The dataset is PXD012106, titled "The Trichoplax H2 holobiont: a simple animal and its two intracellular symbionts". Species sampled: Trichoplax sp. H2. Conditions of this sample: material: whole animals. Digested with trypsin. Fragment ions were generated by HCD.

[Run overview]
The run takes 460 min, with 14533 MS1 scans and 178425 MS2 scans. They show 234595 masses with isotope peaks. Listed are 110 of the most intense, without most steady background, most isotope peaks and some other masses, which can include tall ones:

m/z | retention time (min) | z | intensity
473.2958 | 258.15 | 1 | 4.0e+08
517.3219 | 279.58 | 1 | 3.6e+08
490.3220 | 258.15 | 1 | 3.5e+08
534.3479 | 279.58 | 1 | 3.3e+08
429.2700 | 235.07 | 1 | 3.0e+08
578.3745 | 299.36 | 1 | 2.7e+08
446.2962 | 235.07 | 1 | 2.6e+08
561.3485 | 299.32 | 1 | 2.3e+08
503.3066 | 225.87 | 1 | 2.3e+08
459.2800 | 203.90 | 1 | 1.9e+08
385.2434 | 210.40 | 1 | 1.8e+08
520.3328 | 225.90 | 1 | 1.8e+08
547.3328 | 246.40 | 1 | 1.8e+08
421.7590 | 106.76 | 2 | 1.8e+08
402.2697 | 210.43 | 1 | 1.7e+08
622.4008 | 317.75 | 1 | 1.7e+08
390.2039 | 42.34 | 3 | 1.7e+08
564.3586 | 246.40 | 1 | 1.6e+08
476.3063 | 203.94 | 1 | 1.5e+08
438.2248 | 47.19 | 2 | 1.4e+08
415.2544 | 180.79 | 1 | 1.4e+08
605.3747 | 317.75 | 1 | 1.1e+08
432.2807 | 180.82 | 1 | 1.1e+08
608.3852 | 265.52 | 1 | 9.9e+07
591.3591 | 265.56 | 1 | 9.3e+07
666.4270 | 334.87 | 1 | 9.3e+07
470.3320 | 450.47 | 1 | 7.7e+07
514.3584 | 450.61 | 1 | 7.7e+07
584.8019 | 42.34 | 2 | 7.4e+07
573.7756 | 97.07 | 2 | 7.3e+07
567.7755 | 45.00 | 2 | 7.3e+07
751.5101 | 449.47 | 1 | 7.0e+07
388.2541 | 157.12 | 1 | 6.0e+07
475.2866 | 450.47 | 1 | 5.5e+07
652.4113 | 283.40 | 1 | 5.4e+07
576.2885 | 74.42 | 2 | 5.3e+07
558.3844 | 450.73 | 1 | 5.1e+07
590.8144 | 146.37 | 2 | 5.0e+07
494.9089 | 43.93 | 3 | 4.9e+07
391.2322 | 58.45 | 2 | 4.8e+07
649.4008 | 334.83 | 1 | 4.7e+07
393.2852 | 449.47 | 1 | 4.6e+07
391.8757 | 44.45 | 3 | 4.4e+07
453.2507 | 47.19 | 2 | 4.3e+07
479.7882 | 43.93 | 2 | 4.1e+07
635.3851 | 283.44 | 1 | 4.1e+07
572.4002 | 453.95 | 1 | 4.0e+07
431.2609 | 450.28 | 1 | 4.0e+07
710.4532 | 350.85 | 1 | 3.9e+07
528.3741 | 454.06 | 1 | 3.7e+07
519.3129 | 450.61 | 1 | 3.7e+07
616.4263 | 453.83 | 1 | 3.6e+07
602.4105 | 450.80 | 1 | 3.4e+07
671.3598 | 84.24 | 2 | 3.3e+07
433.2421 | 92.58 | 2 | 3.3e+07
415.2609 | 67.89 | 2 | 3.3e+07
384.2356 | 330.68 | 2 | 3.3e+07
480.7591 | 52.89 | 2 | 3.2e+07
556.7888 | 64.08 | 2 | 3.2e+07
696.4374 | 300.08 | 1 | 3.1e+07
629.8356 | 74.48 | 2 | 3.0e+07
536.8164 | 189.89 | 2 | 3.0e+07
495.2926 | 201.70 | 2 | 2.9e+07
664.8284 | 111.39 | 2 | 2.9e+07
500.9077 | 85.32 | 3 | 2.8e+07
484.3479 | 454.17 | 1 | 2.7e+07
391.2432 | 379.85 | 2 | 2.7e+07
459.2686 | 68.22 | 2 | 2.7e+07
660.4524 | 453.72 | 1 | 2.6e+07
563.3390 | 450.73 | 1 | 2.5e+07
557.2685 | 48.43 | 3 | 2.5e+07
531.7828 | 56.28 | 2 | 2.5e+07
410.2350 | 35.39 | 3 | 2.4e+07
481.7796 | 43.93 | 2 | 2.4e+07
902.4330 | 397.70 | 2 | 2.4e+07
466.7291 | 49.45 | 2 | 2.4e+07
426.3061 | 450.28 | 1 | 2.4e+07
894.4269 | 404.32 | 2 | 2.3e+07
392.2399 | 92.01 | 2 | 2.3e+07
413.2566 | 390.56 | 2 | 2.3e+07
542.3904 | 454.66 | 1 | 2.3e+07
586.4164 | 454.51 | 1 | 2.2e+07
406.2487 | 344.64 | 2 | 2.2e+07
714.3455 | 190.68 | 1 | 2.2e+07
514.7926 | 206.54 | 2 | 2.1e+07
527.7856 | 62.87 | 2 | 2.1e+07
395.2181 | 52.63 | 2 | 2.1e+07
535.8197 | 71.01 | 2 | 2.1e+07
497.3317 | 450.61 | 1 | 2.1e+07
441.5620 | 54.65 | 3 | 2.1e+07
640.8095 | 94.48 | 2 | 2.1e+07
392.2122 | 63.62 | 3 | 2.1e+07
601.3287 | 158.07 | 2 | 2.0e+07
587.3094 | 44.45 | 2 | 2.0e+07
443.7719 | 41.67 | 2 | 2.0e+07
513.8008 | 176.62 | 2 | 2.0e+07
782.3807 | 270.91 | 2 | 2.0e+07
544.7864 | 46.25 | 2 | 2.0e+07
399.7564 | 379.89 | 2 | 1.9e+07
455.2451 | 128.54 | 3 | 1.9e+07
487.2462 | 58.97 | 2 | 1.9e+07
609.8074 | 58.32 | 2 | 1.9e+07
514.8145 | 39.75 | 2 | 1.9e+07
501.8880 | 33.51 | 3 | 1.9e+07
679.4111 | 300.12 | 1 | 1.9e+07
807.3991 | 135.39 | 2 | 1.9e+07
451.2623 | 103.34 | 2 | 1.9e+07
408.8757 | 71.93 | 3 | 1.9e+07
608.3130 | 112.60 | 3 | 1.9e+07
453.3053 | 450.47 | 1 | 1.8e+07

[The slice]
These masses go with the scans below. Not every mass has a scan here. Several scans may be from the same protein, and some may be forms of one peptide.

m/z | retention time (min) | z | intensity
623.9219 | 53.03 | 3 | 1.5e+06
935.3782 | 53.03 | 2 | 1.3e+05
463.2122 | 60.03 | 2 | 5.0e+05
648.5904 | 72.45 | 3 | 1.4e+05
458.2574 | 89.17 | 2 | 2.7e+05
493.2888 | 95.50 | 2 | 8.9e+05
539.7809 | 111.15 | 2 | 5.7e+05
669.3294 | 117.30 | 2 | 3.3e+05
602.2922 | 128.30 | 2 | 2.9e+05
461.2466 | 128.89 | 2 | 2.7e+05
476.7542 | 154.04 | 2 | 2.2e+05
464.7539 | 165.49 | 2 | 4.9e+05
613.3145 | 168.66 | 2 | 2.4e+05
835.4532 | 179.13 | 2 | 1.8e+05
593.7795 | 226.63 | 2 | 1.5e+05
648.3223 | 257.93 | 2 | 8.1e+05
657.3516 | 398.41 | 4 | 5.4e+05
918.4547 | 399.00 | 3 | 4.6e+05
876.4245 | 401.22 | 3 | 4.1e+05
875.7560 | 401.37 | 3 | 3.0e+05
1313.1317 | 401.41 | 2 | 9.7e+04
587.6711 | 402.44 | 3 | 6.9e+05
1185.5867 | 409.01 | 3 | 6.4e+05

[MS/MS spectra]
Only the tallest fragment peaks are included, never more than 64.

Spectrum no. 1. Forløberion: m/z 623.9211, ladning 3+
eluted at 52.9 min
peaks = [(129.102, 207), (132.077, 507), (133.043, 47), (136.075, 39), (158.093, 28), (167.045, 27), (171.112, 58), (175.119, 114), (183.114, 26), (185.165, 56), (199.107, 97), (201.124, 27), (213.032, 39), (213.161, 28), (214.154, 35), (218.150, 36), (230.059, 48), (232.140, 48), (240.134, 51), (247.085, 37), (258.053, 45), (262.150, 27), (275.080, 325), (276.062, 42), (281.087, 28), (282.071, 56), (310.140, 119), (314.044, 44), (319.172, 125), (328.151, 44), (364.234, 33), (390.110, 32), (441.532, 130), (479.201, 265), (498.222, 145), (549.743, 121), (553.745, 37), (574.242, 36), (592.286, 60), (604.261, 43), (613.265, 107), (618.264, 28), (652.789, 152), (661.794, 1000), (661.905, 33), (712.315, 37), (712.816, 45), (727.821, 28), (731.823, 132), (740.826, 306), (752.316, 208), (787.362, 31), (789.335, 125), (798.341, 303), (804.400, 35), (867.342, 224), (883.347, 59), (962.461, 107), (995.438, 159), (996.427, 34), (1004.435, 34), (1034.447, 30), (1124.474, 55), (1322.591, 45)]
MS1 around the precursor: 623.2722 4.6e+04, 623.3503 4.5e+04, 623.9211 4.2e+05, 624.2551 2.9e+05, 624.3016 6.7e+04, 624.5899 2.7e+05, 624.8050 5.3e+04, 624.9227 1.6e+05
Interpretation: NC(cam)DGTPTEKDC(cam)LC(cam)SGR (prob. 0.99)
Fragment assignments: y11^2 661.794; b2 275.080; y13^2 740.826; y14^2 798.341; y4 479.201; y7 867.342; y6 752.316; y8 995.438; y11-18^2 652.789; y8^2 498.222; y13-18^2 731.823; y3 319.172; y14-18^2 789.335; int. PTE-18 310.140; y1 175.119; y10^2 613.265; int. TP 199.107; y5 592.286; int. TP-28 171.112; y9 1124.474; y2 232.140; imm. C(cam) 133.043; y12^2 isotope 712.816; y11 1322.591; b2-17 258.053; int. PTE 328.151; y10-18^2 604.261; int. C(cam)D 276.062; y12^2 712.315; a2 247.085; b3 390.110; y1-17 158.093

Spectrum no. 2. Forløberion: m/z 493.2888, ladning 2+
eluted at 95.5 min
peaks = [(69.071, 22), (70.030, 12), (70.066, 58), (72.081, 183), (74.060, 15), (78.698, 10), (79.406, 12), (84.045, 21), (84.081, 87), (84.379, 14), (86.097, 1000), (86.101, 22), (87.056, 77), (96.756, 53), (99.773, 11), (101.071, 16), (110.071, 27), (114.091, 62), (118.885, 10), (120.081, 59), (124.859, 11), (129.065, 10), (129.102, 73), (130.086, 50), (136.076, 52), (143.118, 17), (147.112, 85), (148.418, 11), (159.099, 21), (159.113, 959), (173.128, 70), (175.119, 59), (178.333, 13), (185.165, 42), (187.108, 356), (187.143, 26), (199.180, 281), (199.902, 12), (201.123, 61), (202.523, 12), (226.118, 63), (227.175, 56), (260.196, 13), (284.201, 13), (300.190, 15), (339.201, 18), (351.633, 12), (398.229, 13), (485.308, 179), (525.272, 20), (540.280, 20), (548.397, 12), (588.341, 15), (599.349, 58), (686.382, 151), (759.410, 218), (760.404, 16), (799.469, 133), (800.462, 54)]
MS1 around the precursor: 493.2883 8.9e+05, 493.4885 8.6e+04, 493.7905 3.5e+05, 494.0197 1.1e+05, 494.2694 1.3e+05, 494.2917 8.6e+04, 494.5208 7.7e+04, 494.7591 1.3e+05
Interpretation: SVLSNPQIK (prob. 0.99)
Fragment assignments: imm. L/I 86.097; a2 159.113; b2 187.108; imm. V 72.081; y4 485.308; y6 686.382; y7 799.469; imm. K-17 84.081; y1 147.112; imm. N 87.056; y1-18 129.102; int. LS-28 173.128; int. PQ 226.118; int. LS 201.123; y5 599.349; imm. P 70.066; y1-17 130.086; imm. Q-17 84.045; int. PQI 339.201; imm. Q 101.071; b3 300.190; y2 260.196

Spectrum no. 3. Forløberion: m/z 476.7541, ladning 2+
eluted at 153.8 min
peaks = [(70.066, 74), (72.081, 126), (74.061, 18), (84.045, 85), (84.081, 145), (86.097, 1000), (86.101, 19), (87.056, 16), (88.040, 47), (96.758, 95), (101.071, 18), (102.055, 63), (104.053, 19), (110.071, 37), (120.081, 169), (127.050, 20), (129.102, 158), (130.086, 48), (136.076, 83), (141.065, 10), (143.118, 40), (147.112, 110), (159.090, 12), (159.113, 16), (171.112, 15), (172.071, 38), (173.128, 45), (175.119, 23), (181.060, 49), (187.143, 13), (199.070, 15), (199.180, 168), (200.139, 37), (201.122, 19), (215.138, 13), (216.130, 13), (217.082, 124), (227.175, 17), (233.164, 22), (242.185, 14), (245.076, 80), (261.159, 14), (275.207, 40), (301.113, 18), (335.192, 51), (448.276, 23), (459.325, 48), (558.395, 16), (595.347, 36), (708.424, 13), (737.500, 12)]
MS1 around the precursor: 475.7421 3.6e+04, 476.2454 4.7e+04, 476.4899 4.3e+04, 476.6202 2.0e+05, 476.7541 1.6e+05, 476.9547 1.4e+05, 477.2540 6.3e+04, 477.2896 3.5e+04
Interpretation: DELFITSK (prob. 0.98)
Fragment assignments: imm. L/I 86.097; imm. F 120.081; y1-18 129.102; imm. K-17 84.081; a2 217.082; y1 147.112; imm. E-18 84.045; b2 245.076; imm. E 102.055; y3 335.192; y1-17 130.086; a1 88.040; y5 595.347; y4 448.276; int. LF-28 233.164; imm. T 74.061; int. LF 261.159; y6 708.424; int. IT-28 187.143; y4-17^2 216.130; int. IT 215.138

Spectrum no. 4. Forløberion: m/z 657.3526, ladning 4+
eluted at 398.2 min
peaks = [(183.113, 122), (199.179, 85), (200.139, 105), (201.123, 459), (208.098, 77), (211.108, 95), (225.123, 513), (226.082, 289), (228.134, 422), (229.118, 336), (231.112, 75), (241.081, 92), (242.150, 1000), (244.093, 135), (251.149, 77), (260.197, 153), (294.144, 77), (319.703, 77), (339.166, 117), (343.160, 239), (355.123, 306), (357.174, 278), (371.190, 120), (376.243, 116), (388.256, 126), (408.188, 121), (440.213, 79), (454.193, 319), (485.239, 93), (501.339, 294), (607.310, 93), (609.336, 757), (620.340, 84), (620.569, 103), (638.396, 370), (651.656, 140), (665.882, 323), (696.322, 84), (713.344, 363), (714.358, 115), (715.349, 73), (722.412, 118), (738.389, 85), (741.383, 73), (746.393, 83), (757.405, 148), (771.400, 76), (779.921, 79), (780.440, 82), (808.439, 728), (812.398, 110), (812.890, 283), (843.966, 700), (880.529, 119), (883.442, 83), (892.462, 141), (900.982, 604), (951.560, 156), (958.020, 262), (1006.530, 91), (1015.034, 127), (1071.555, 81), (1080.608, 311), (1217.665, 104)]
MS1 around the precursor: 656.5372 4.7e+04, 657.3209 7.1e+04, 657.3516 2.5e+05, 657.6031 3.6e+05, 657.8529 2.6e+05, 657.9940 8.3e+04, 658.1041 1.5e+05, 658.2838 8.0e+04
Interpretation: LQENLDLNAGDLLHEAEIHLQLK (prob. 0.99)
Fragment assignments: b2 242.150; y10^2 609.336; y14^2 808.439; y15^2 843.966; y16^2 900.982; b2-17 225.123; int. LD-28 201.123; int. NL 228.134; y5 638.396; b6 713.344; int. LD 229.118; y11^2 665.882; y9 1080.608; y4 501.339; int. EN-18 226.082; int. ENL 357.174; int. NLD 343.160; y8 951.560; y2 260.197; y16-17^2 892.462; int. EN 244.093; y18^2 1015.034; y3 388.256; b3 371.190; y7 880.529; y12^2 722.412; int. ENL-18 339.166; y6^2 376.243; int. NL-28 200.139; y10 1217.665; b4 485.239; y18-17^2 1006.530; b6-17 696.322; y13^2 779.921; y5^2 319.703; int. LH 251.149

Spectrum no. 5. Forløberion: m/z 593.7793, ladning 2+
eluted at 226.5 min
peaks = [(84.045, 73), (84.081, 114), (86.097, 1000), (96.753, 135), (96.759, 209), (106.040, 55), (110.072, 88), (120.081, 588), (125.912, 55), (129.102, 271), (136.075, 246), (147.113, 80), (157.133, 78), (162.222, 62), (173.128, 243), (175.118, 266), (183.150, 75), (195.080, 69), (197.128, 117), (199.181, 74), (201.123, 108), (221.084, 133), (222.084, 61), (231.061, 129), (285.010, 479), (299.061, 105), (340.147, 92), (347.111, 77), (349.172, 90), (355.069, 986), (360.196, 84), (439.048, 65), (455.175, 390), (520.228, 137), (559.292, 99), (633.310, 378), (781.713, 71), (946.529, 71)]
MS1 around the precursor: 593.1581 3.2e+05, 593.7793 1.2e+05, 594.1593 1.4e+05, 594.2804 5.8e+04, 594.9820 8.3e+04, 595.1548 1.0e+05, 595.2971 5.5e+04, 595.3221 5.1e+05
Interpretation: (pyro)-QIDDVLANC(cam)R (prob. 0.99)
Fragment assignments: imm. L/I 86.097; b4 455.175; y5 633.310; y1 175.118; y4 520.228; a2 197.128; b3 340.147; a1 84.045

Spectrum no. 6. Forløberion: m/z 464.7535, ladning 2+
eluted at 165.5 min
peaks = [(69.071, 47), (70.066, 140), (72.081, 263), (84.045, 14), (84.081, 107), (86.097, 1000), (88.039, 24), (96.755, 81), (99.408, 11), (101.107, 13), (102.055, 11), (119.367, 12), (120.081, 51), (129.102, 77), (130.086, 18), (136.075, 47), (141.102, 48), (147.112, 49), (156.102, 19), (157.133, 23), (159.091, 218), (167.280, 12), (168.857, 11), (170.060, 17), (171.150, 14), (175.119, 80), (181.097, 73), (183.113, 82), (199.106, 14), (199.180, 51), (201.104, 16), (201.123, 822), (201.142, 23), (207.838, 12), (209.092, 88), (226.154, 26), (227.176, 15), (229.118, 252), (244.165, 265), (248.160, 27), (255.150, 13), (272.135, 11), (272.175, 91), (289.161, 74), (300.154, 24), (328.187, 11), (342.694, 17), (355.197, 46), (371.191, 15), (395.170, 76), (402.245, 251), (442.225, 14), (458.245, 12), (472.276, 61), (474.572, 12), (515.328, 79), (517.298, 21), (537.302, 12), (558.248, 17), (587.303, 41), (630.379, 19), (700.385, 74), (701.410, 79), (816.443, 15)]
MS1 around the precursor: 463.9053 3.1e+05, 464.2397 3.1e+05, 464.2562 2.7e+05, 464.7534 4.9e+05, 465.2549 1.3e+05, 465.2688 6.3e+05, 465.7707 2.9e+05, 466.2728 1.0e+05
Interpretation: DILDVEPK (prob. 0.98)
Fragment assignments: imm. L/I 86.097; a2 201.123; y2 244.165; imm. V 72.081; b2 229.118; imm. P 70.066; imm. K-17 84.081; y1-18 129.102; y6 700.385; y4 472.276; int. IL-28 199.180; y1 147.112; y3-18 355.197; y5 587.303; y2-18 226.154; a1 88.039; y1-17 130.086; int. IL 227.176; imm. E-18 84.045; imm. K 101.107; int. LDV 328.187; imm. E 102.055
Likely interfering peptide: IDALADALK, charge 2, m/z 465.27; its peaks: b3 300.154; y5 517.298; y6 630.379; y8 816.443

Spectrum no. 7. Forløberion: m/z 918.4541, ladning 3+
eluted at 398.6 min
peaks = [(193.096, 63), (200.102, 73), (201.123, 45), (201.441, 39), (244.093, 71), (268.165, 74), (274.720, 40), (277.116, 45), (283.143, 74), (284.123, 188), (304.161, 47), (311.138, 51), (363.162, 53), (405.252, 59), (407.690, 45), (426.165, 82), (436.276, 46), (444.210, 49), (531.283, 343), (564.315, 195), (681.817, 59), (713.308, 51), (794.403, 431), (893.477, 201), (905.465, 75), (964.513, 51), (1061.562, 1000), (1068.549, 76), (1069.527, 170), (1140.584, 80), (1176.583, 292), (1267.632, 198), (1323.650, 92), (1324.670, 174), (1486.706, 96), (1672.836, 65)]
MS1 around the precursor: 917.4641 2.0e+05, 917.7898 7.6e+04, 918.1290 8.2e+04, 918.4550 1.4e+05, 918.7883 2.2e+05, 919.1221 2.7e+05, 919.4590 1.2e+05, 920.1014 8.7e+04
Interpretation: KIYSLNEGYAQYFDPAVTEFLER (prob. 0.99)
Fragment assignments: y9 1061.562; y6 794.403; y9^2 531.283; y10 1176.583; y7 893.477; b11 1267.632; y4 564.315; int. DPA 284.123; y12 1486.706; y11 1323.650; int. YFD 426.165; b9 1068.549; b8 905.465; int. YF-28 283.143; int. PAV 268.165; int. AQ 200.102; int. NE 244.093; b3 405.252; y8 964.513; int. YF 311.138; int. SLNE 444.210; y2 304.161; int. SL 201.123; int. EF 277.116

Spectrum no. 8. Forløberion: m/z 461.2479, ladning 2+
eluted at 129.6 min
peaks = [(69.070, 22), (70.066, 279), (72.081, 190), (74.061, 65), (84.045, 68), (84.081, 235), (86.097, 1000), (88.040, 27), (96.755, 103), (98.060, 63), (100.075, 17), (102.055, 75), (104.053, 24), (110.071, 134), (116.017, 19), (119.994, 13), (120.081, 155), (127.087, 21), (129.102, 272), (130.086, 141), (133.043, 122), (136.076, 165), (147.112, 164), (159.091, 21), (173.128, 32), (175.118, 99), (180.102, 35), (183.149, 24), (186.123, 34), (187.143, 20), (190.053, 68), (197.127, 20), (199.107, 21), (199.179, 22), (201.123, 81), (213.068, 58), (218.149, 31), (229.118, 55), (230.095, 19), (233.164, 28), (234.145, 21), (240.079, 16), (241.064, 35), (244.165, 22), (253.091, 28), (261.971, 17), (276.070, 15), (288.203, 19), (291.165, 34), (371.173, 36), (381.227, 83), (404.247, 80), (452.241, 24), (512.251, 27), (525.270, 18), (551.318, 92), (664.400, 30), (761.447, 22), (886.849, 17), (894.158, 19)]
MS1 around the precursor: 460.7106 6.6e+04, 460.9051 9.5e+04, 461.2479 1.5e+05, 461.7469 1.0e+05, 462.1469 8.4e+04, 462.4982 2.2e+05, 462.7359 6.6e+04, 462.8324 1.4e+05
Interpretation: C(cam)PIFLGSK (prob. 0.99)
Fragment assignments: imm. L/I 86.097; imm. P 70.066; y1-18 129.102; imm. K-17 84.081; y1 147.112; imm. F 120.081; y1-17 130.086; a1 133.043; y5 551.318; y7^2 381.227; y4 404.247; b3 371.173; y3 291.165; y6 664.400; precursor-18^2 452.241; y7 761.447; y2 234.145; a2 230.095; b2-18 240.079

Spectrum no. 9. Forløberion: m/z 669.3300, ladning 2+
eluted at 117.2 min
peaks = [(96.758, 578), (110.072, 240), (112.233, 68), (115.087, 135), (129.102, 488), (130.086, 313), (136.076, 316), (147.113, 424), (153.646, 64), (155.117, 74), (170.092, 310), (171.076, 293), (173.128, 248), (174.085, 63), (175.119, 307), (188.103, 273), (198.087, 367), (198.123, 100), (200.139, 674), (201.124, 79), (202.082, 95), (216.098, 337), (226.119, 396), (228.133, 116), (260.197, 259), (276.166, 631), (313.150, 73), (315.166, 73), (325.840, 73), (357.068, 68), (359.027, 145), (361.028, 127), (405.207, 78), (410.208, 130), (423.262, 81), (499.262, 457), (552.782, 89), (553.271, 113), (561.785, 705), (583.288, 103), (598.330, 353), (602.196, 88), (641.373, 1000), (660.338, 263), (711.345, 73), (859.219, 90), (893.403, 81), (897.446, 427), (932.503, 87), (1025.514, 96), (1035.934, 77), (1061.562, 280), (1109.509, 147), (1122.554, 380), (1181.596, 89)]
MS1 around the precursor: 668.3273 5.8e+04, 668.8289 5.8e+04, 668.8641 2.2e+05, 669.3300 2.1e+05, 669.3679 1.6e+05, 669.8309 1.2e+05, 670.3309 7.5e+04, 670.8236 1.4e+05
Interpretation: QSPQSVQC(cam)YLK (prob. 0.99)
Fragment assignments: y9^2 561.785; y1-18 129.102; y7 897.446; y1 147.113; y9 1122.554; b2-18 198.087; b2 216.098; imm. Y 136.076; y1-17 130.086; a2 188.103; y2 260.197; y9-17^2 553.271; y4 583.288; y8 1025.514; y9-18^2 552.782; y3 423.262; int. QSV 315.166; b3 313.150; y5 711.345

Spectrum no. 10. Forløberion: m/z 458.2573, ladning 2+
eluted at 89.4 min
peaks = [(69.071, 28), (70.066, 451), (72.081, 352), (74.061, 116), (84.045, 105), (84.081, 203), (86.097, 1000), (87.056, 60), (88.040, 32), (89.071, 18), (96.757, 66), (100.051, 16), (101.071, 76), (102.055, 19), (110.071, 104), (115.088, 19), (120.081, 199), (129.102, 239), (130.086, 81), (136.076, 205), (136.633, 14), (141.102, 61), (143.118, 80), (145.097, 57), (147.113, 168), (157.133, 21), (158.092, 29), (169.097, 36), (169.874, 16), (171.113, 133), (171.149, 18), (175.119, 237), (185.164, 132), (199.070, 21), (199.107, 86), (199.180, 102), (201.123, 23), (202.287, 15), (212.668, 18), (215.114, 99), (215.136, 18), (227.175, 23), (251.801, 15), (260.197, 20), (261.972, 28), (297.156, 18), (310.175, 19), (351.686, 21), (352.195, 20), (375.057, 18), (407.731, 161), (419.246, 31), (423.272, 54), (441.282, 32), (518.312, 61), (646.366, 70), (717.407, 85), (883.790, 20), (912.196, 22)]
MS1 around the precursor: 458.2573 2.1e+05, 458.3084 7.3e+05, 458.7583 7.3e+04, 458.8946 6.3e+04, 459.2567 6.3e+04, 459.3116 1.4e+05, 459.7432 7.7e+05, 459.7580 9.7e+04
Interpretation: TPAQVMIR (prob. 0.99)
Fragment assignments: imm. L/I 86.097; imm. P 70.066; imm. V 72.081; y1 175.119; y7^2 407.731; a2 171.113; a1 74.061; imm. Q-17 84.045; b2 199.107; y6 717.407; imm. Q 101.071; y5 646.366; y4 518.312; int. PA-28 141.102; int. PA 169.097; y3 419.246; y1-17 158.092; int. PAQ 297.156

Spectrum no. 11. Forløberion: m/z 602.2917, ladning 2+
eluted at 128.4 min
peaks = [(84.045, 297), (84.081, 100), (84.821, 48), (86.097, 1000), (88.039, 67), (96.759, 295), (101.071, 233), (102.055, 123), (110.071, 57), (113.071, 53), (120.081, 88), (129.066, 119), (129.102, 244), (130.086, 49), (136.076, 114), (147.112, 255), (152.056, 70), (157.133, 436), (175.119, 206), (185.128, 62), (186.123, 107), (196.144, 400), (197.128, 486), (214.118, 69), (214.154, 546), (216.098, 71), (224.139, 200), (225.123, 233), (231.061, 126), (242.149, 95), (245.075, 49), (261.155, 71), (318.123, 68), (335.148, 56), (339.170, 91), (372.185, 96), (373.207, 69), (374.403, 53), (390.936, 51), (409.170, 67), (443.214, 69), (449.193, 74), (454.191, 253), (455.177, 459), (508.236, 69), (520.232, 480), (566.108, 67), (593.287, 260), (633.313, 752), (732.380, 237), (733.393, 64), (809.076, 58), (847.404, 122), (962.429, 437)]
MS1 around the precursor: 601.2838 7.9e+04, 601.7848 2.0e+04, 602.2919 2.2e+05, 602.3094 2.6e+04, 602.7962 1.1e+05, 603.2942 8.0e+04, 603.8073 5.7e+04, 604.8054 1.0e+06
Relative to scan 5, the neutral mass is about 17.02 Da heavier. The peaks in common include scan 5's y1, y4 and y5.
Interpretation: QIDDVLANC(cam)R (prob. 0.99)
Fragment assignments: imm. L/I 86.097; y5 633.313; a2 214.154; y4 520.232; b4-17 455.177; y8 962.429; int. LA-28 157.133; imm. Q-17 84.045; precursor-18^2 593.287; b4-18 454.191; y6 732.380; a1 101.071; b2-17 225.123; y1 175.119; b2-18 224.139; int. DD 231.061; y7 847.404; b2 242.149; b3-18 339.170; y3 449.193; int. IDDV 443.214; y2-17 318.123; imm. D 88.039; int. LA 185.128; y2 335.148

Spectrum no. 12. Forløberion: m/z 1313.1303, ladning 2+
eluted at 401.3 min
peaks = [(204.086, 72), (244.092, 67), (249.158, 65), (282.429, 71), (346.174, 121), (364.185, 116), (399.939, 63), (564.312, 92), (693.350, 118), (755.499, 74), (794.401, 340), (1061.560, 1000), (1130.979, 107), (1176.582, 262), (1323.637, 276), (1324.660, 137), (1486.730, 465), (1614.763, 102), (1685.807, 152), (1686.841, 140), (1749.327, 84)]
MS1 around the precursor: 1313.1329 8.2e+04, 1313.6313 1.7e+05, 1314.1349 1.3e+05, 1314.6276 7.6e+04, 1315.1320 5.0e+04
Relative to scan 7, this peptide measures about 128.09 Da lighter. Shared peaks include that scan's y4, y6, y9, y10, y11 and y12.
Interpretation: IYSLNEGYAQYFDPAVTEFLER (prob. 0.90)
Fragment assignments: y9 1061.560; y12 1486.730; y6 794.401; y11 1323.637; y10 1176.582; y14 1685.807; b3-18 346.174; y5 693.350; b3 364.185; y13 1614.763; y4 564.312; int. NE 244.092; a2 249.158

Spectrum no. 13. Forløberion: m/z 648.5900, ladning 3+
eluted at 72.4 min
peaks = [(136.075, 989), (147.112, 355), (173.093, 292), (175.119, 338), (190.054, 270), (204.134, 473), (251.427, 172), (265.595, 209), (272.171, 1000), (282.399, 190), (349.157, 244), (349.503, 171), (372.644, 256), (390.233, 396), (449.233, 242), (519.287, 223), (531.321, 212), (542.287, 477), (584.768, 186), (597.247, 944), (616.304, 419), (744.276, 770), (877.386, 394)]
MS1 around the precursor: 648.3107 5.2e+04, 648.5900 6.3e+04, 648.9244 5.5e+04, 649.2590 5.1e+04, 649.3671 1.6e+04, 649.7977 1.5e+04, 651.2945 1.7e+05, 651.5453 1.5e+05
Interpretation: HIDC(cam)AM(ox)C(cam)YDNEESVGK (prob. 0.90)
Fragment assignments: imm. Y 136.075; b5 597.247; b6 744.276; y2 204.134; y4 390.233; y8 877.386; y1 147.112; b6^2 372.644

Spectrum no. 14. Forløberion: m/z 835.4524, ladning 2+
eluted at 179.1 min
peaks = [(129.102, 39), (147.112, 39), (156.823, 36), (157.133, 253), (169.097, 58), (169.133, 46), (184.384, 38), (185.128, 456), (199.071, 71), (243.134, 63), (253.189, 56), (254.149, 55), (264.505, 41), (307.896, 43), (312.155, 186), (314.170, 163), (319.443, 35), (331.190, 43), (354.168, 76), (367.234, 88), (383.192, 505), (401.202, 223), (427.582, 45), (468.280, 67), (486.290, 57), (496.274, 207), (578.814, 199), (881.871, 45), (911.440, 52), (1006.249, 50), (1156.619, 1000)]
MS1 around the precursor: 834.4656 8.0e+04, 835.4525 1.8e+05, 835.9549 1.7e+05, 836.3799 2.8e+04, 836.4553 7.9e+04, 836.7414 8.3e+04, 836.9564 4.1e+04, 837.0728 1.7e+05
Interpretation: ALESIPVEQQTEVVK (prob. 0.90)
Fragment assignments: y10 1156.619; b4-18 383.192; b2 185.128; a2 157.133; b4 401.202; b5-18 496.274; y10^2 578.814; b3 314.170; int. LE 243.134; y1 147.112; y1-18 129.102

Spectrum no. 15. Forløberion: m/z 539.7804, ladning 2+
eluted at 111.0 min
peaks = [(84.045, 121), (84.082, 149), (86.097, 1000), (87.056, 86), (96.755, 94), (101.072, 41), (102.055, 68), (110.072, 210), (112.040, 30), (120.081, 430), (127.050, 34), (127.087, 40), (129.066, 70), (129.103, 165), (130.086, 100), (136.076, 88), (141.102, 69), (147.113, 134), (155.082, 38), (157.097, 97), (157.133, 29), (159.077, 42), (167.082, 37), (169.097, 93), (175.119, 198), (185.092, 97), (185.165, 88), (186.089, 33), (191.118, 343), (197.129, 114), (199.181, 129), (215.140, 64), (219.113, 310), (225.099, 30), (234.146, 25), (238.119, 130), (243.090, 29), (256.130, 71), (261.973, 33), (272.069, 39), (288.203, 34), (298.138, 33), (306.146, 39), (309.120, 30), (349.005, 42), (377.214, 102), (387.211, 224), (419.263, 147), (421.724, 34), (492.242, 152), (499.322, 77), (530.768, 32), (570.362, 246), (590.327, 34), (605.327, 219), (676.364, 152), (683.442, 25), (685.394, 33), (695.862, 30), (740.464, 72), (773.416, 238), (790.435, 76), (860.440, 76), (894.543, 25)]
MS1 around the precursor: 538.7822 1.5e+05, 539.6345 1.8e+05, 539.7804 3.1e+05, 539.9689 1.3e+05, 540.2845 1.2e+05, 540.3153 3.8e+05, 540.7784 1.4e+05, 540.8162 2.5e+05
Interpretation: FASPAIDTTR (prob. 0.99)
Fragment assignments: imm. L/I 86.097; imm. F 120.081; a2 191.118; b2 219.113; y7 773.416; y7^2 387.211; y5 605.327; y1 175.119; y4 492.242; y6 676.364; int. ASP-18 238.119; y3 377.214; int. SP 185.092; int. SP-28 157.097; int. PA 169.097; int. ASP 256.130; int. PA-28 141.102; int. AS 159.077; b3 306.146; int. SP-18 167.082; y8-18^2 421.724
Likely interfering peptide: ANGPGIAPVGVK, charge 2, m/z 540.32; its peaks: y1 147.113; b2 186.089; y5 499.322; y6 570.362; y7 683.442; y8 740.464; y10 894.543

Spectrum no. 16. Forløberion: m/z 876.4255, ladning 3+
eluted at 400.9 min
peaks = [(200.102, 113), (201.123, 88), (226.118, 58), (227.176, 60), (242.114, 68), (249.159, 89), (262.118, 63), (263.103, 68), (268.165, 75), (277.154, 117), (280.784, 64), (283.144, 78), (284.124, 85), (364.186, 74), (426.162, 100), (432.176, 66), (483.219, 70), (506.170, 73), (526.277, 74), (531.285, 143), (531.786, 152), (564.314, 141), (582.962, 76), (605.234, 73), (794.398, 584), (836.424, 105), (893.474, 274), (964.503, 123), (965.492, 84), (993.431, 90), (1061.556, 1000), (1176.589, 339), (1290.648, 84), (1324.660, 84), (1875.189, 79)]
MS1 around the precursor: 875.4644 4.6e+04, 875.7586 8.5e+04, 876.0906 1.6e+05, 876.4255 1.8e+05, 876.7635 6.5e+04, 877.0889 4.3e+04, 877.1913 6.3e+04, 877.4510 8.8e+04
Interpretation: IYSLNEGYAQYFDPAVTEFLER via the M+2 peak (prob. 0.90)
Fragment assignments: y9 1061.556; y6 794.398; y10 1176.589; y7 893.474; y9^2 isotope 531.786; y9^2 531.285; y4 564.314; y8 964.503; b2 277.154; int. AQ 200.102; int. YFD 426.162; a2 249.159; int. SL 201.123; int. DPA 284.124; int. PAV 268.165; b3 364.186; int. FD 263.103

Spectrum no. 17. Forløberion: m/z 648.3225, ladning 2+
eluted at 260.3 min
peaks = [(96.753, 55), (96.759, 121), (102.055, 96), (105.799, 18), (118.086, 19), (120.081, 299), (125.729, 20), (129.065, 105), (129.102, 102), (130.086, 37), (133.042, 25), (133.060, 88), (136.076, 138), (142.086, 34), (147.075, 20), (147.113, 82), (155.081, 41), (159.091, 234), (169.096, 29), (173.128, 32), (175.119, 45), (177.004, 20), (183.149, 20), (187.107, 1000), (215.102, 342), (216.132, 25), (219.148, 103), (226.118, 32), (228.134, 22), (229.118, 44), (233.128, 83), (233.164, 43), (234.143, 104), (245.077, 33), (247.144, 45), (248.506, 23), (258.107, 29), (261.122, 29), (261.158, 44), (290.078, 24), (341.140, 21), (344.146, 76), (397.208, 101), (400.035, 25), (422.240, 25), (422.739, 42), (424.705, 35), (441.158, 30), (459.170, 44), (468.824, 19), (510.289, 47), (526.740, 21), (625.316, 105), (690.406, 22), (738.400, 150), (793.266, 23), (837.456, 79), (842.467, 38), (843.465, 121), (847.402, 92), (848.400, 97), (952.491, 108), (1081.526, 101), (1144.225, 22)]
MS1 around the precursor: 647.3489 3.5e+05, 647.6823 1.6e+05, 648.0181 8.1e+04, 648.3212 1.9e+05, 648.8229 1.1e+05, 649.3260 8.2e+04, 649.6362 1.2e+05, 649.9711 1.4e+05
Interpretation: DVEDVIDLYSK (prob. 0.99)
Fragment assignments: a2 187.107; b2 215.102; y6 738.400; imm. Y 136.076; y8 952.491; y5 625.316; y2 234.143; y1-18 129.102; y9 1081.526; y3 397.208; imm. E 102.055; y1 147.113; y7 837.456; b3 344.146; y4 510.289; int. VE 229.118; b4 459.170; y1-17 130.086; int. ED 245.077; b4-18 441.158; y2-18 216.132

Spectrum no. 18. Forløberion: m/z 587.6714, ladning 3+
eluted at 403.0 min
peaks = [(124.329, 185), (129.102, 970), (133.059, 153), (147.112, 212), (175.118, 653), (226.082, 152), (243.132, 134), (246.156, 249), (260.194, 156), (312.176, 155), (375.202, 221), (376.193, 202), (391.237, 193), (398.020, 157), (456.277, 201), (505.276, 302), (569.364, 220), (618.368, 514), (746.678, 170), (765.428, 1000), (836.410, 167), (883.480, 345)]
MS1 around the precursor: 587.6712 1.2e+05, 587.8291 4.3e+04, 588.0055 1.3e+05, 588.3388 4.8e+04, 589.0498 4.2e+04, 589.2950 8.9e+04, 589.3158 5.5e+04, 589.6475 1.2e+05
Interpretation: KLDVLANELFINMLK (prob. 0.99)
Fragment assignments: y6 765.428; y1-18 129.102; y5 618.368; b8 883.480; y4 505.276; int. FIN 375.202; b5 569.364; y1 147.112; b4 456.277; y3 391.237; y2 260.194; int. EL 243.132

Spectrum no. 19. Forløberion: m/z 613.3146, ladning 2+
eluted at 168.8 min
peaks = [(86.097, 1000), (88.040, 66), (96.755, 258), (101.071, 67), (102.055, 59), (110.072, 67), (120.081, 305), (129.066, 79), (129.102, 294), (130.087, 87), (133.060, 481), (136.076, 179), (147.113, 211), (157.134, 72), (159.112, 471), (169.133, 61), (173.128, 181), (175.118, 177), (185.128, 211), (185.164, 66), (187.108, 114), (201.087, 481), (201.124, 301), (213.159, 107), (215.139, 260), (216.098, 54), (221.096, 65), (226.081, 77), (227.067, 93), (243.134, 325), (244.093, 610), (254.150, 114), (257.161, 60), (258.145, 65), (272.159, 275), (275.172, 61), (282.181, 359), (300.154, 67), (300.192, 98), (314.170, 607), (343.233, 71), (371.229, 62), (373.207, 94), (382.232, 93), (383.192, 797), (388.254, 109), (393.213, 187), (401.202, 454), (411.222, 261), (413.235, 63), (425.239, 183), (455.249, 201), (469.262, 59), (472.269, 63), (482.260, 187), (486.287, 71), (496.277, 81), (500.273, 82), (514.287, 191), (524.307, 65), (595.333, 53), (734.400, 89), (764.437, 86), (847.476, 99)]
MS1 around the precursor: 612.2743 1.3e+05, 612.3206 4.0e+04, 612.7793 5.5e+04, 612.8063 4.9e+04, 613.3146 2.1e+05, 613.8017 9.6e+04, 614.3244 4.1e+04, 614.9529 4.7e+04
Interpretation: DQFANYVIQK (prob. 0.85)
Fragment assignments: imm. L/I 86.097; b2 244.093; imm. F 120.081; y1-18 129.102; y1 147.113; imm. Y 136.076; y3 388.254; b2-17 227.067; y1-17 130.087; y6 764.437; b2-18 226.081; imm. Q 101.071; a1 88.040; y2-17 258.145; y3-17 371.229; y2 275.172; y2-18 257.161; a2 216.098

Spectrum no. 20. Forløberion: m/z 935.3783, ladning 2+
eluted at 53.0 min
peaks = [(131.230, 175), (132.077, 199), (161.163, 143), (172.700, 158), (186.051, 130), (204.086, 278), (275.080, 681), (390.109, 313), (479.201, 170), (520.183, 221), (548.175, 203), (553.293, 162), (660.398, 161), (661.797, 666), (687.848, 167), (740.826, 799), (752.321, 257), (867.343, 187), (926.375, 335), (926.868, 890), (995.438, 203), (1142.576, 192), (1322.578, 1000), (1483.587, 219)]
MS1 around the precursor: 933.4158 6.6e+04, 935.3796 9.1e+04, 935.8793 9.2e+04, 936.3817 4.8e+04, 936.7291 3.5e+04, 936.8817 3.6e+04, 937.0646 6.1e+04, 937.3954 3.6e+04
Same neutral mass as scan 1, in a different charge state and at about the same time. Recurring here: scan 1's b3, y4, y6, y7, y8, y11, y11^2 and y13^2.
Interpretation: NC(cam)DGTPTEKDC(cam)LC(cam)SGR (prob. 0.90)
Fragment assignments: y11 1322.578; precursor-17^2 926.868; y13^2 740.826; b2 275.080; y11^2 661.797; precursor-18^2 926.375; b3 390.109; y6 752.321; a5 520.183; y8 995.438; b5 548.175; y7 867.343; y4 479.201

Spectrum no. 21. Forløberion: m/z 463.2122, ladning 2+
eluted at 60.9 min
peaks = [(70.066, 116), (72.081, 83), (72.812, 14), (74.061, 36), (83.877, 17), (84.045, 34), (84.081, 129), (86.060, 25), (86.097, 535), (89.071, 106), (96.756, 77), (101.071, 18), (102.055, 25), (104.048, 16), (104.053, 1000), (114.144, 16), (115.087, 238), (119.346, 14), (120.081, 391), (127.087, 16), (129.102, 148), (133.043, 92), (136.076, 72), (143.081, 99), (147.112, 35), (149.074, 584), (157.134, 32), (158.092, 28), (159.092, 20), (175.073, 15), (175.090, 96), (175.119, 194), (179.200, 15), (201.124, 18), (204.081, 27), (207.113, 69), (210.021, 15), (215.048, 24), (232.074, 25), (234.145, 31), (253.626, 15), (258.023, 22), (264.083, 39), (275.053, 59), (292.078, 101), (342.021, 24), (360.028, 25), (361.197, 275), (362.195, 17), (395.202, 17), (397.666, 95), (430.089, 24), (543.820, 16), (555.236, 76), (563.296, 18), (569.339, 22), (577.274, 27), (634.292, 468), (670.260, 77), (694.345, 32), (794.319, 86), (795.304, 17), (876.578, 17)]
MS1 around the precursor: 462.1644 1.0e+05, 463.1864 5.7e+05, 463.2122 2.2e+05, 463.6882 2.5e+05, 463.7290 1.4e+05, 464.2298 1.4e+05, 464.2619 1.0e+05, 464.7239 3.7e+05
Interpretation: AALDC(cam)GYR (prob. 0.98)
Fragment assignments: imm. L/I 86.097; a2 115.087; y1 175.119; b2 143.081; imm. C(cam) 133.043; y5 670.260; y4 555.236; imm. Y 136.076; y1-17 158.092; y3 395.202

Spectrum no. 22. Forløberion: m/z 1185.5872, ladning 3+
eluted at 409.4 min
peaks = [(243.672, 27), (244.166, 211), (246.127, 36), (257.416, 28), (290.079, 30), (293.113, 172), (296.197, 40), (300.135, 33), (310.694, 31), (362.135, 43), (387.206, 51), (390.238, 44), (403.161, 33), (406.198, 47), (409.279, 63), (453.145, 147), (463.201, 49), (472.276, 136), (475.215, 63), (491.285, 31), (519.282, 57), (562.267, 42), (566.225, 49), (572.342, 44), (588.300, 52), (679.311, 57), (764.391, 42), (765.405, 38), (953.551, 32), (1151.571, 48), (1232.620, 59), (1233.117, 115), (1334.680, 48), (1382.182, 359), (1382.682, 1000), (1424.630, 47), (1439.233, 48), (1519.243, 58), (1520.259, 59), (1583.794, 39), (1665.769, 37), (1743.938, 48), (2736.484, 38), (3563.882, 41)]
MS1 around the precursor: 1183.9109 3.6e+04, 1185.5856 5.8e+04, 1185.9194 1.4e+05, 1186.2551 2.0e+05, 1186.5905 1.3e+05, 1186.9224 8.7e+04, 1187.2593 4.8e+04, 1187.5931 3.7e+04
Interpretation: LLYEC(cam)IPMAYVMEQAGGLATTGEKDILDVEPK (prob. 0.60)
Fragment assignments: y26^2 isotope 1382.682; y26^2 1382.182; y2 244.166; int. YEC(cam) 453.145; y4 472.276; y23^2 isotope 1233.117; y23^2 1232.620; b5 679.311; b4 519.282; int. PMAY 463.201; int. LYEC(cam) 566.225; int. LYE 406.198; b3 390.238; int. PMAYV 562.267; int. EC(cam)I 403.161; int. PMA 300.135; a4 491.285

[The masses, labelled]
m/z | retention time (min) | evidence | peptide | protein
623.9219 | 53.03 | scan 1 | NC(cam)DGTPTEKDC(cam)LC(cam)SGR | Fructose-1,6-bisphosphatase isozyme 2 (B3RSK4)
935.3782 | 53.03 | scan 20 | NC(cam)DGTPTEKDC(cam)LC(cam)SGR | Fructose-1,6-bisphosphatase isozyme 2 (B3RSK4)
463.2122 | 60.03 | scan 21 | AALDC(cam)GYR | NADP-dependent oxidoreductase domain-containing protein (B3S4W9)
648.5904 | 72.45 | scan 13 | HIDC(cam)AM(ox)C(cam)YDNEESVGK | NADP-dependent oxidoreductase domain-containing protein (B3S4W9)
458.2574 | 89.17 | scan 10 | TPAQVMIR | NADP-dependent oxidoreductase domain-containing protein (B3S4W9)
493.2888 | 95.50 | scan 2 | SVLSNPQIK | Peripheral plasma membrane protein CASK-like (B3RUD3)
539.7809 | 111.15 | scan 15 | FASPAIDTTR | Peripheral plasma membrane protein CASK-like (B3RUD3)
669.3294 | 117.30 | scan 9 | QSPQSVQC(cam)YLK | Peripheral plasma membrane protein CASK-like (B3RUD3)
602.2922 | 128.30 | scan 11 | QIDDVLANC(cam)R | NADP-dependent oxidoreductase domain-containing protein (B3S4W9)
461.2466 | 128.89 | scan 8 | C(cam)PIFLGSK | Fructose-1,6-bisphosphatase isozyme 2 (B3RSK4)
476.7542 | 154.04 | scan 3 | DELFITSK | NADP-dependent oxidoreductase domain-containing protein (B3S4W9)
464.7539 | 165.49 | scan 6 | DILDVEPK | Fructose-1,6-bisphosphatase isozyme 2 (B3RSK4)
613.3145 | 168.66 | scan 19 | DQFANYVIQK | PUM-HD domain-containing protein (B3S465)
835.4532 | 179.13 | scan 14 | ALESIPVEQQTEVVK | PUM-HD domain-containing protein (B3S465)
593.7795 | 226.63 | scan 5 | (pyro)-QIDDVLANC(cam)R | NADP-dependent oxidoreductase domain-containing protein (B3S4W9)
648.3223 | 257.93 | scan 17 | DVEDVIDLYSK | Fructose-1,6-bisphosphatase isozyme 2 (B3RSK4)
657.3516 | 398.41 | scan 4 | LQENLDLNAGDLLHEAEIHLQLK | Peripheral plasma membrane protein CASK-like (B3RUD3)
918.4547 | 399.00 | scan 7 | KIYSLNEGYAQYFDPAVTEFLER | Fructose-1,6-bisphosphatase isozyme 2 (B3RSK4)
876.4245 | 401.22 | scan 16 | IYSLNEGYAQYFDPAVTEFLER via the M+2 peak | Fructose-1,6-bisphosphatase isozyme 2 (B3RSK4)
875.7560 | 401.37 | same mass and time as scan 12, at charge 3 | IYSLNEGYAQYFDPAVTEFLER | Fructose-1,6-bisphosphatase isozyme 2 (B3RSK4)
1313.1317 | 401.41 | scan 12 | IYSLNEGYAQYFDPAVTEFLER | Fructose-1,6-bisphosphatase isozyme 2 (B3RSK4)
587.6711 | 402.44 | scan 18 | KLDVLANELFINMLK | Fructose-1,6-bisphosphatase isozyme 2 (B3RSK4)
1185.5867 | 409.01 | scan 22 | LLYEC(cam)IPMAYVMEQAGGLATTGEKDILDVEPK (uncertain) | Fructose-1,6-bisphosphatase isozyme 2 (B3RSK4), if the peptide is right

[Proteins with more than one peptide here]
- Scans 1, 6, 7, 8, 12, 16, 17, 18 and 20: 7 peptides of Fructose-1,6-bisphosphatase isozyme 2 (TRIADDRAFT_37385, B3RSK4, Trichoplax adhaerens). These scans cover residues 76-90, 146-161, 212-234, 306-313, 319-326 and 328-338 of its 342 residues. Scan 22 may belong here too.
- Scans 2, 4, 9 and 15: 4 peptides of Peripheral plasma membrane protein CASK-like (TRIADDRAFT_55243, B3RUD3, Trichoplax adhaerens). These scans cover residues 65-87, 385-393, 569-579 and 724-733 of its 900 residues.
- Scans 3, 5, 10, 11, 13 and 21: 5 peptides of NADP-dependent oxidoreductase domain-containing protein (TRIADDRAFT_29280, B3S4W9, Trichoplax adhaerens). These scans cover residues 36-59, 72-79, 169-178 and 245-252 of its 326 residues.
- Scans 14 and 19: 2 peptides of PUM-HD domain-containing protein (TRIADDRAFT_28798, B3S465, Trichoplax adhaerens). These scans cover residues 235-249 and 415-424 of its 488 residues.